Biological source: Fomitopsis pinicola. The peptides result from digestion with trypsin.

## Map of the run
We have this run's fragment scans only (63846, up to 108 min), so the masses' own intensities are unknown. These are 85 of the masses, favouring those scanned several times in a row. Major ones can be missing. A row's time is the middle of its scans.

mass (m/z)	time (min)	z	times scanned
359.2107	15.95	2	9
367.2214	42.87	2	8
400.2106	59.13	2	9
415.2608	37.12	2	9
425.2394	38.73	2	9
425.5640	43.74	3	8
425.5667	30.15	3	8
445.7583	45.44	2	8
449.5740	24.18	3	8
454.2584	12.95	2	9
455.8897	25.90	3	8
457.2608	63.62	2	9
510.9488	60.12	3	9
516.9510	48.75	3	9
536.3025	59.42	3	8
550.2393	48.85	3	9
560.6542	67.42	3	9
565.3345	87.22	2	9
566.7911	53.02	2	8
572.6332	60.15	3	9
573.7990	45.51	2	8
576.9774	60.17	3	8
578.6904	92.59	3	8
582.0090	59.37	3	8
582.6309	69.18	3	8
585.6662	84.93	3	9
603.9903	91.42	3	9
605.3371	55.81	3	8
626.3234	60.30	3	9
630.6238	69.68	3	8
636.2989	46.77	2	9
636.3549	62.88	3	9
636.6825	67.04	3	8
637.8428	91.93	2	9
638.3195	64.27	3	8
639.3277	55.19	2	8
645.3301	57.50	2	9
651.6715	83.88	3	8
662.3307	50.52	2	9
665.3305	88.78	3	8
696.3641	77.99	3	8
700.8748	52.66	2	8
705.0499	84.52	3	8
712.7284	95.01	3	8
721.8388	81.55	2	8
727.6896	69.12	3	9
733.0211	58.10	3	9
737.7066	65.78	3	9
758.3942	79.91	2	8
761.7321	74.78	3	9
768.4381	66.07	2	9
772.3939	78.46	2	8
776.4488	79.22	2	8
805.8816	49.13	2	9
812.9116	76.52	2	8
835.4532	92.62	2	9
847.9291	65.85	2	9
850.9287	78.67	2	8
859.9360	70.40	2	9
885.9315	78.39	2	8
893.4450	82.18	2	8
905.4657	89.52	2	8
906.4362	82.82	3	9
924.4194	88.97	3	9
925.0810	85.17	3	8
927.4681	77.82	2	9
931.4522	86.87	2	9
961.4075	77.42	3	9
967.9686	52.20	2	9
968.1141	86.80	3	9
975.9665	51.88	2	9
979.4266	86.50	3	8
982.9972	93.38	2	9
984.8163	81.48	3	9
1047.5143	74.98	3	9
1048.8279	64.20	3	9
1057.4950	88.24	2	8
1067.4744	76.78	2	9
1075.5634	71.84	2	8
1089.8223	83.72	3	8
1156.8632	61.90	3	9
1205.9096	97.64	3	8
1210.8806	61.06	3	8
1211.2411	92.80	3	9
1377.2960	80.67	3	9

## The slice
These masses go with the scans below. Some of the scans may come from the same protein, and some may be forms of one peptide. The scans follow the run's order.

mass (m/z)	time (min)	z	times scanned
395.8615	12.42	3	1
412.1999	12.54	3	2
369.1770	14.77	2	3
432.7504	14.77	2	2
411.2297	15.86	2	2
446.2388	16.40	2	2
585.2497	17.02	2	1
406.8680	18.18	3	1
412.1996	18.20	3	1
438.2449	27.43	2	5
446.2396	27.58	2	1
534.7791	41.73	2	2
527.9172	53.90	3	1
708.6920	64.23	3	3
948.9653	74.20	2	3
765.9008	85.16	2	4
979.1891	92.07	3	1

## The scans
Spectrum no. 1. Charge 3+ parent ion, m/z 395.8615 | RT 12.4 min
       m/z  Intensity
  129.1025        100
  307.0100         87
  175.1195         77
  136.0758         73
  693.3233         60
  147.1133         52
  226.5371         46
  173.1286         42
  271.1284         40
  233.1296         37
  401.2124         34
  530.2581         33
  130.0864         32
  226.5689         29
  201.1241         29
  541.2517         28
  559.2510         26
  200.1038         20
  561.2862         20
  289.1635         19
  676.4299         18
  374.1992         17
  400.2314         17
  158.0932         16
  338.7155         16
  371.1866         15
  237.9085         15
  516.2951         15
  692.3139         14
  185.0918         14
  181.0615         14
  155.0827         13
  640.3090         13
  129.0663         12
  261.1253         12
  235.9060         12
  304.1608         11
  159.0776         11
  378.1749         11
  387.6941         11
Assignments: [(175.1195, "y1+ +R"), (289.1635, "y2+ +N"), (541.2517, "y4+ +HD"), (271.1284, "y4++"), (371.1866, "y6++ +TV"), (158.0932, "y1-NH3+")]
Matches:
1. QDSLTVHDNR selected as M+1 [0.99]

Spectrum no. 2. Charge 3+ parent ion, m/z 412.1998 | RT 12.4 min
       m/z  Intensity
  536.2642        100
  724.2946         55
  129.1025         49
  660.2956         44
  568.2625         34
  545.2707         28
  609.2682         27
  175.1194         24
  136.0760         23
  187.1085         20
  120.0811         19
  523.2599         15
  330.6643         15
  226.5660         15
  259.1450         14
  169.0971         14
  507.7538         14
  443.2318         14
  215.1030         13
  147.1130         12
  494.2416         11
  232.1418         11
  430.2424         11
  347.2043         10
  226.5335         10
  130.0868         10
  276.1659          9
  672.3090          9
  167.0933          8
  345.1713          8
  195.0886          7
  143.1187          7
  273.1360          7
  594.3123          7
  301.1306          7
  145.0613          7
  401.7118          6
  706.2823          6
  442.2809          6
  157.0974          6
Assignments: [(175.1194, "y1+ +R"), (232.1418, "y2+ +G"), (259.1450, "y4++ +RE"), (345.1713, "y6++ +GD"), (401.7118, "y7++ +I"), (568.2625, "y10++ +GEM[+15.9949]"), (157.0974, "b2+ +VG"), (672.3090, "y6-NH3+"), (536.2642, "y10-CH4SO++"), (129.1025, "a2+")]
Matches:
1. VGEM[+15.9949]IGDREGR [0.99]
Likely interfering peptide: VDDM[+15.9949]ATR (2+, m/z 412.18): b2+ 215.1030, y2+ 276.1659, y3+ 347.2043, y4+ 494.2416, y5+ 609.2682, y6+ 724.2946

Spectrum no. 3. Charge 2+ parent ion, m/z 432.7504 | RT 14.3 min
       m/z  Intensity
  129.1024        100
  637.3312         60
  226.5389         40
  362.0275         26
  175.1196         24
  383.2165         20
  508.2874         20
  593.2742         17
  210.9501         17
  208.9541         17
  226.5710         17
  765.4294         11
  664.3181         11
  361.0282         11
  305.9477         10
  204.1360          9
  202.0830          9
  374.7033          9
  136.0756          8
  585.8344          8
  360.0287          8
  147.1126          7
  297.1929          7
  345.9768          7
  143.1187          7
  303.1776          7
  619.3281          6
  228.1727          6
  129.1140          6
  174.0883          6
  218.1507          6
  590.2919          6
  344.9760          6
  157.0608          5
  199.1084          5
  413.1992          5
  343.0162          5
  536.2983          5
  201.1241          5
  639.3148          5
Assignments: [(175.1196, "y1+ +R"), (508.2874, "y4+ +YLG"), (637.3312, "y5+ +E"), (765.4294, "y6+ +K"), (383.2165, "y6++"), (228.1727, "b2+ +VK"), (619.3281, "y5-H2O+"), (374.7033, "y6-NH3++"), (129.1140, "imm. R"), (136.0756, "imm. Y")]
Matches:
1. VKEYLGR [0.95]

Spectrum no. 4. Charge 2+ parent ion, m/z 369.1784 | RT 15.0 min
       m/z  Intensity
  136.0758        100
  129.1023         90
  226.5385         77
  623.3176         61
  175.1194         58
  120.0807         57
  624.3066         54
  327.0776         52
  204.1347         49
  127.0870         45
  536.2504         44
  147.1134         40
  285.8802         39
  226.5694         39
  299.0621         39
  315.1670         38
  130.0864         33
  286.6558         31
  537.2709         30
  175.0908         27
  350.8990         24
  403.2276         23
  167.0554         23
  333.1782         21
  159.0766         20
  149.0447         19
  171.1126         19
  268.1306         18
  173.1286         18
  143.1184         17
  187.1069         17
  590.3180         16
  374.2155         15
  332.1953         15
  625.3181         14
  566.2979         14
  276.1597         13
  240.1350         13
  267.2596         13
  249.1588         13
Assignments: [(147.1134, "y1+ +K"), (204.1347, "y2+ +G"), (333.1782, "y3+ +E"), (590.3180, "y6+ +SGL"), (129.1023, "y1-H2O+"), (130.0864, "y1-NH3+"), (187.1069, "y2-NH3+"), (315.1670, "y3-H2O+"), (286.6558, "y6-H2O++")]
Matches:
1. M[+15.9949]SGLEGK [0.99]

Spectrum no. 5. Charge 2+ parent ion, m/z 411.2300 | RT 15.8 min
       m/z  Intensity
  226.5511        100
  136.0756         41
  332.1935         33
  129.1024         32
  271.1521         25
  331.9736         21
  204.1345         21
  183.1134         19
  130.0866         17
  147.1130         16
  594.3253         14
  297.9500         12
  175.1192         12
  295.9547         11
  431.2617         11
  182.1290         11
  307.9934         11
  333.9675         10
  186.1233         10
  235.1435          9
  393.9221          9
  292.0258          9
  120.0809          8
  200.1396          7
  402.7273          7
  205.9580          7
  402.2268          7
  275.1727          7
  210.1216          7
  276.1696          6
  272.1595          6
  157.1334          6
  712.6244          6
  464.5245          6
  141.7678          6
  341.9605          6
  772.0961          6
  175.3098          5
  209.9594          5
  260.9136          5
Assignments: [(147.1130, "y1+ +K"), (204.1345, "y2+ +G"), (275.1727, "y3+ +A"), (332.1935, "y4+ +G"), (431.2617, "y5+ +V"), (594.3253, "y6+ +Y"), (129.1024, "y1-H2O+"), (130.0866, "y1-NH3+"), (186.1233, "y2-H2O+"), (210.1216, "b2-H2O+"), (200.1396, "a2+"), (402.2268, "precursor-H2O++"), (136.0756, "imm. Y")]
Matches:
1. QVYVGAGK [0.99]

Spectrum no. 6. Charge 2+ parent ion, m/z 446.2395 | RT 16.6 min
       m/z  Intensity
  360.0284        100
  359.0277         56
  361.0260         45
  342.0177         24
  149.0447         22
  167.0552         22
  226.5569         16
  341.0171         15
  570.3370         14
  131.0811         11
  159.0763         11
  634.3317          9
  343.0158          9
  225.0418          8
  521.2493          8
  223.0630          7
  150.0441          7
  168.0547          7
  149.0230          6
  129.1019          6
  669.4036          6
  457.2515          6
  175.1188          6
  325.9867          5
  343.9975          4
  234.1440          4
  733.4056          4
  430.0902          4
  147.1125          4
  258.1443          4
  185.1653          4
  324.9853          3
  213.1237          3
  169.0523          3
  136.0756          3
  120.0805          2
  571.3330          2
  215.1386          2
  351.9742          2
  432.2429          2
Assignments: [(175.1188, "y1+ +R"), (521.2493, "y4+ +QM[+15.9949]A"), (634.3317, "y5+ +L"), (733.4056, "y6+ +V"), (159.0763, "b2+ +SA"), (258.1443, "b3+ +V"), (457.2515, "y4-CH4SO+"), (570.3370, "y5-CH4SO+"), (669.4036, "y6-CH4SO+"), (131.0811, "a2+")]
Matches:
1. SAVLQM[+15.9949]AR [0.90]

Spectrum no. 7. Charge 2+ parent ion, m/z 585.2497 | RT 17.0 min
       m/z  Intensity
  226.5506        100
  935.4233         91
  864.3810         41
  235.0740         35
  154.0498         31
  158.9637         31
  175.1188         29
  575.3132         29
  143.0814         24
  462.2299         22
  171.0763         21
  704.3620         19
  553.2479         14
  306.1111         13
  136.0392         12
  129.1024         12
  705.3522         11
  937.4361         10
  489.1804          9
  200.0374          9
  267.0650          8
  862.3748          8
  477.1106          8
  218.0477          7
Assignments: [(175.1188, "y1+ +R"), (462.2299, "y4+ +GTE"), (575.3132, "y5+ +L"), (704.3620, "y6+ +E"), (864.3810, "y7+ +C[+57.0215]"), (935.4233, "y8+ +A"), (235.0740, "b2+ +SM[+15.9949]"), (306.1111, "b3+ +A"), (171.0763, "b2-CH4SO+"), (553.2479, "precursor-CH4SO++")]
Matches:
1. SM[+15.9949]AC[+57.0215]ELGTER [0.99]

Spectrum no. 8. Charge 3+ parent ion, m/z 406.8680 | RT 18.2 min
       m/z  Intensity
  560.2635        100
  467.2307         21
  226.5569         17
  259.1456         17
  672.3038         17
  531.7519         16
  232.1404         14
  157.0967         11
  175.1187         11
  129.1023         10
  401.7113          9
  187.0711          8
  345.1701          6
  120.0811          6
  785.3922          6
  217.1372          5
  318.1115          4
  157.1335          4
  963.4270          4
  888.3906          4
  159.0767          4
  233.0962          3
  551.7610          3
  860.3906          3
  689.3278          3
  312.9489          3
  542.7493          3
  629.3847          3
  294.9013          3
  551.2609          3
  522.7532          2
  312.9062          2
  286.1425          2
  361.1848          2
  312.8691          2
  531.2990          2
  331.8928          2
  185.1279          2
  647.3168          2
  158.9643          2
Relative to scan 2, this peptide measures about 16.00 Da lighter. Shared peaks include that scan's b2+, y1+, y2+, y4++, y6++ and y7++. Shifted by that mass, divided by the ion's charge: that scan's y10++ to 560.2635.
Assignments: [(175.1187, "y1+ +R"), (232.1404, "y2+ +G"), (361.1848, "y3+ +E"), (259.1456, "y4++ +R"), (689.3278, "y6+ +GD"), (345.1701, "y6++"), (401.7113, "y7++ +I"), (467.2307, "y8++ +M"), (531.7519, "y9++ +E"), (560.2635, "y10++ +G"), (157.0967, "b2+ +VG"), (286.1425, "b3+ +E"), (672.3038, "y6-NH3+"), (785.3922, "y7-NH3+"), (522.7532, "y9-H2O++"), (551.2609, "y10-H2O++"), (129.1023, "a2+"), (159.0767, "int GE-CO"), (187.0711, "int GE"), (318.1115, "int GEM"), (551.7610, "y10-H2O++ 13C")]
Matches:
1. VGEMIGDREGR [0.99]

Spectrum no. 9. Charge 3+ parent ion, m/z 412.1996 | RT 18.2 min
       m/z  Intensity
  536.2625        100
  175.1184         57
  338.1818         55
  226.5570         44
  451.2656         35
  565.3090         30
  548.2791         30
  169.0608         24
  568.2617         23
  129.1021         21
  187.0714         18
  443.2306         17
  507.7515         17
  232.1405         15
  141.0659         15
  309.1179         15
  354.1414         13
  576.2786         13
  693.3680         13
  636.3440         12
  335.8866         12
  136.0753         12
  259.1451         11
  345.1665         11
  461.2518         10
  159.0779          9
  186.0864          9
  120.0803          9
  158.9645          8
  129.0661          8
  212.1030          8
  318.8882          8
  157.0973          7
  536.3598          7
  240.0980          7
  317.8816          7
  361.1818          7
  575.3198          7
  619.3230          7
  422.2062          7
Same precursor as scan 2, but 6 min later. Recurring here: that scan's b2+, y1+, y2+, y4++, y6++ and y10++.
Assignments: [(175.1184, "y1+ +R"), (232.1405, "y2+ +G"), (361.1818, "y3+ +E"), (259.1451, "y4++ +R"), (345.1665, "y6++ +GD"), (568.2617, "y10++"), (157.0973, "b2+ +VG"), (536.2625, "y10-CH4SO++"), (129.1021, "a2+")]
Matches:
1. VGEM[+15.9949]IGDREGR [0.99]

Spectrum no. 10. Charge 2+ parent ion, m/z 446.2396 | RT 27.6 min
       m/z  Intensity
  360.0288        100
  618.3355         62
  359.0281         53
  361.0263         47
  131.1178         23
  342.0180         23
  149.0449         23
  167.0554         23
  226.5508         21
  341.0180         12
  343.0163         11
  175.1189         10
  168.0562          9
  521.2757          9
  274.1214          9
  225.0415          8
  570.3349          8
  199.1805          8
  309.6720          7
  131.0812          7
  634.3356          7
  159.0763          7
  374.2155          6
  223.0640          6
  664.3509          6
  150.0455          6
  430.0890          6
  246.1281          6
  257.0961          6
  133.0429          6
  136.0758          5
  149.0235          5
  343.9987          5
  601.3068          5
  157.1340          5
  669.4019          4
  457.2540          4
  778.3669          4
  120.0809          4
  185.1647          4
The same precursor as scan 6, but 11 min later. Recurring here: that scan's b2+, y1+ and y5+.
Assignments: [(175.1189, "y1+ +R"), (634.3356, "y5+"), (159.0763, "b2+ +SA"), (457.2540, "y4-CH4SO+"), (570.3349, "y5-CH4SO+"), (669.4019, "y6-CH4SO+"), (131.0812, "a2+")]
Matches:
1. SAVLQM[+15.9949]AR [0.90]

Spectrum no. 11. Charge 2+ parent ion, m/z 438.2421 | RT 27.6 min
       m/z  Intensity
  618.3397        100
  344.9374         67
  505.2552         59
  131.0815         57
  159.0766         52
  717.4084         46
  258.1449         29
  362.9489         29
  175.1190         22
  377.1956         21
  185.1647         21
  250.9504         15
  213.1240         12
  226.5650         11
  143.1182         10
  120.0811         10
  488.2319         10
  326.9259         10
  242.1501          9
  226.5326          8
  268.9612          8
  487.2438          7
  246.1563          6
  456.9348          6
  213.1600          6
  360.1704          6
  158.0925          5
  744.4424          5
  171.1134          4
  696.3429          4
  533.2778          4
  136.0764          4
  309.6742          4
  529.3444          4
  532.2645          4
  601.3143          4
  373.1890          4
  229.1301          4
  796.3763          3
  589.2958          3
Relative to scan 6, the neutral mass is about 15.99 Da lighter. Recurring here: scan 6's b2+, b3+ and y1+. Shifted by that mass: scan 6's y4+ to 505.2552, y5+ to 618.3397, y6+ to 717.4084.
Assignments: [(175.1190, "y1+ +R"), (246.1563, "y2+ +A"), (377.1956, "y3+ +M"), (505.2552, "y4+ +Q"), (618.3397, "y5+ +L"), (309.6742, "y5++"), (717.4084, "y6+ +V"), (159.0766, "b2+ +SA"), (258.1449, "b3+ +V"), (158.0925, "y1-NH3+"), (229.1301, "y2-NH3+"), (360.1704, "y3-NH3+"), (487.2438, "y4-H2O+"), (488.2319, "y4-NH3+"), (601.3143, "y5-NH3+"), (131.0815, "a2+"), (143.1182, "int AV-CO"), (171.1134, "int AV"), (185.1647, "int VL-CO"), (213.1600, "int VL"), (242.1501, "int LQ"), (373.1890, "int LQM")]
Matches:
1. SAVLQMAR [0.99]

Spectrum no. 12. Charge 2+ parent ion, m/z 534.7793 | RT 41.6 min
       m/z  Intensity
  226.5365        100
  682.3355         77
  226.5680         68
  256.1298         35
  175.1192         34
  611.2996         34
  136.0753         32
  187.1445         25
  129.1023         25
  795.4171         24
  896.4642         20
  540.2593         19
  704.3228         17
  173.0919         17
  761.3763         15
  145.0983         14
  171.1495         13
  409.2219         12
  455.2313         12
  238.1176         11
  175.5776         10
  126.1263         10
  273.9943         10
Assignments: [(175.1192, "y1+ +R"), (409.2219, "y3+ +AY"), (540.2593, "y4+ +M"), (611.2996, "y5+ +A"), (682.3355, "y6+ +A"), (795.4171, "y7+ +L"), (896.4642, "y8+ +T"), (173.0919, "b2+ +AT"), (256.1298, "b3-H2O+"), (145.0983, "a2+"), (136.0753, "imm. Y")]
Matches:
1. ATTLAAMAYR [0.99]

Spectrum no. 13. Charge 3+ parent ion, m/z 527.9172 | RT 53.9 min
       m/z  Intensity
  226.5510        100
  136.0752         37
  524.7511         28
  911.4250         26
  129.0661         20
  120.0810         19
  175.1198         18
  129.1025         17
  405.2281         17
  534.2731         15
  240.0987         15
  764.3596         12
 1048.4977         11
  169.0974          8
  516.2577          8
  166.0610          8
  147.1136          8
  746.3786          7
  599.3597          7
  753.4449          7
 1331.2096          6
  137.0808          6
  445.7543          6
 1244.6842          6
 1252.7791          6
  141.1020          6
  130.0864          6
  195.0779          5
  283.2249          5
Assignments: [(175.1198, "y1+ +R"), (405.2281, "y3+ +VM"), (534.2731, "y4+ +E"), (764.3596, "y6+ +ET"), (911.4250, "y7+ +F"), (1048.4977, "y8+ +H"), (524.7511, "y8++"), (516.2577, "y4-H2O+"), (240.0987, "b2-H2O+"), (120.0810, "imm. F"), (136.0752, "imm. Y")]
Matches:
1. EQYIHFETEVMR [0.99]

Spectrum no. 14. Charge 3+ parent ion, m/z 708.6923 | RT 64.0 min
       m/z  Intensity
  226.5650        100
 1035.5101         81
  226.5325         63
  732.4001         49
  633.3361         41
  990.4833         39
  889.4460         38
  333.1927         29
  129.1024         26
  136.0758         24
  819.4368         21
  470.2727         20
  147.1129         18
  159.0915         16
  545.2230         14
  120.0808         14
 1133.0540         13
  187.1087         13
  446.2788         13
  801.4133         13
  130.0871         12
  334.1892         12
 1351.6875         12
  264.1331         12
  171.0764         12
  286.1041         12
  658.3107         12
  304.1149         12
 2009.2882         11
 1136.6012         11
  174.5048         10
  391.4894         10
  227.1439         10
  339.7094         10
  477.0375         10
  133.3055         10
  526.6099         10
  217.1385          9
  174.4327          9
Assignments: [(147.1129, "y1+ +K"), (333.1927, "y2+ +W"), (446.2788, "y3+ +I"), (889.4460, "y7+"), (990.4833, "y8+ +T"), (470.2727, "b4+"), (633.3361, "b5+ +Y"), (732.4001, "b6+ +V"), (819.4368, "b7+ +S"), (1035.5101, "b9+ +TD"), (129.1024, "y1-H2O+"), (130.0871, "y1-NH3+"), (187.1087, "int VS"), (286.1041, "int STD-H2O"), (304.1149, "int STD"), (136.0758, "imm. Y"), (159.0915, "imm. W")]
Matches:
1. ARLEYVSTDVTDQEAIWK [0.99]

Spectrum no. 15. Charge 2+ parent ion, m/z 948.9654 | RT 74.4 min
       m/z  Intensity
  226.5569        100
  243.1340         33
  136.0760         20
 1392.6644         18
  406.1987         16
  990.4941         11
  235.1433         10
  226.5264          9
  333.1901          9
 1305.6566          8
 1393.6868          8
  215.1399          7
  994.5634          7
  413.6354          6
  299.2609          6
Relative to scan 14, this peptide measures about 227.14 Da lighter. Recurring here: scan 14's y2+ and y8+. Shifted by that mass: scan 14's b4+ to 243.1340 (b2+ here), b5+ to 406.1987 (b3+ here).
Assignments: [(333.1901, "y2+ +WK"), (990.4941, "y8+"), (1392.6644, "y12+"), (243.1340, "b2+ +LE"), (406.1987, "b3+ +Y"), (215.1399, "a2+"), (136.0760, "imm. Y")]
Matches:
1. LEYVSTDVTDQEAIWK [0.90]

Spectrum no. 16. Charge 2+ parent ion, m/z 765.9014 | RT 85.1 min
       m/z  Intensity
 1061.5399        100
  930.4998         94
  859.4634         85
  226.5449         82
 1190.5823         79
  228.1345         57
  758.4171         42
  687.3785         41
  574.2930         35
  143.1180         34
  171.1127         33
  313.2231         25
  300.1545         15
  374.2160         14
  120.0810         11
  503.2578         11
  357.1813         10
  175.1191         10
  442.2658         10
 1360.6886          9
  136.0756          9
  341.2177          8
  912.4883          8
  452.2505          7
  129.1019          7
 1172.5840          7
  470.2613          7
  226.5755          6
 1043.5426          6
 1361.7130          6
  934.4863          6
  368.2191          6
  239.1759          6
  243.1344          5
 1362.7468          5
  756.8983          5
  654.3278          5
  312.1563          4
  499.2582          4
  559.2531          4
Assignments: [(175.1191, "y1+ +R"), (374.2160, "y4+ +AGA"), (503.2578, "y5+ +E"), (574.2930, "y6+ +A"), (687.3785, "y7+ +L"), (758.4171, "y8+ +A"), (859.4634, "y9+ +T"), (930.4998, "y10+ +A"), (1061.5399, "y11+ +M"), (1190.5823, "y12+ +E"), (1360.6886, "y14+ +GL"), (171.1127, "b2+ +GL"), (228.1345, "b3+ +G"), (341.2177, "b4+ +L"), (470.2613, "b5+ +E"), (912.4883, "y10-H2O+"), (452.2505, "b5-H2O+"), (654.3278, "b7-H2O+"), (143.1180, "a2+"), (313.2231, "a4+"), (442.2658, "a5+"), (756.8983, "precursor-H2O++"), (243.1344, "int LE"), (300.1545, "int GLE")]
Matches:
1. GLGLEMATALAEAGAR [0.99]

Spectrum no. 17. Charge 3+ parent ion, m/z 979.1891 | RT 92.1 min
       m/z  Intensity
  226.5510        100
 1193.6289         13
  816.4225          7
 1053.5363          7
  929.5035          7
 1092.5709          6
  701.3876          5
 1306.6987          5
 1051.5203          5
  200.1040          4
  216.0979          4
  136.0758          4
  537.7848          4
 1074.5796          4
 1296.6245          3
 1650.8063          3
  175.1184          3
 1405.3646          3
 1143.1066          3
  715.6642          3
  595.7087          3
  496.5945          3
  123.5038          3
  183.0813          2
Assignments: [(175.1184, "y1+ +R"), (701.3876, "y7+"), (816.4225, "y8+ +D"), (929.5035, "y9+ +I"), (1092.5709, "y10+ +Y"), (1193.6289, "y11+ +T"), (1306.6987, "y12+ +I"), (1074.5796, "y20++"), (537.7848, "b10++"), (136.0758, "imm. Y")]
Matches:
1. VQDKGFLNTAVIQSQITYIDGEAGVLR [0.90]

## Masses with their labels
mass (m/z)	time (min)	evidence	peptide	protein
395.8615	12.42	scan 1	QDSLTVHDNR selected as M+1	Citrate synthase (S8E8T8)
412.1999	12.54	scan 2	VGEM[+15.9949]IGDREGR	NAD-binding protein (S8EP34)
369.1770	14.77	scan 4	M[+15.9949]SGLEGK	NAD-binding protein (S8EP34)
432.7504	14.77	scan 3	VKEYLGR	NAD-binding protein (S8EP34)
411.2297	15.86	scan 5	QVYVGAGK	Citrate synthase (S8E8T8)
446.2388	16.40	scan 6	SAVLQM[+15.9949]AR	NAD-binding protein (S8EP34)
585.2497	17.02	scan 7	SM[+15.9949]AC[+57.0215]ELGTER	NAD-binding protein (S8EP34)
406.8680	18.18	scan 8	VGEMIGDREGR	NAD-binding protein (S8EP34)
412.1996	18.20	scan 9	VGEM[+15.9949]IGDREGR	NAD-binding protein (S8EP34)
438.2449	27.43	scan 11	SAVLQMAR	NAD-binding protein (S8EP34)
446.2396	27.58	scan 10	SAVLQM[+15.9949]AR	NAD-binding protein (S8EP34)
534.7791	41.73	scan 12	ATTLAAMAYR	Citrate synthase (S8E8T8)
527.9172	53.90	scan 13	EQYIHFETEVMR	Citrate synthase (S8E8T8)
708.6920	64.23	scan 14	ARLEYVSTDVTDQEAIWK	NAD-binding protein (S8EP34)
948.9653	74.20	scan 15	LEYVSTDVTDQEAIWK	NAD-binding protein (S8EP34)
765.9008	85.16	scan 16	GLGLEMATALAEAGAR	NAD-binding protein (S8EP34)
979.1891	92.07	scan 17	VQDKGFLNTAVIQSQITYIDGEAGVLR	Citrate synthase (S8E8T8)

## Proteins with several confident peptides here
- Scans 1, 5, 12, 13 and 17: 5 peptides of Citrate synthase (FOMPIDRAFT_133217, S8E8T8, Fomitopsis schrenkii). These scans cover residues 9-18, 60-86, 117-128, 199-208 and 440-447 of its 473 residues.
- Scans 2, 3, 4, 6, 7, 8, 9, 10, 11, 14, 15 and 16: 8 peptides of NAD-binding protein (FOMPIDRAFT_1026770, S8EP34, Fomitopsis schrenkii). These scans cover residues 53-68, 86-128 and 209-226 of its 300 residues.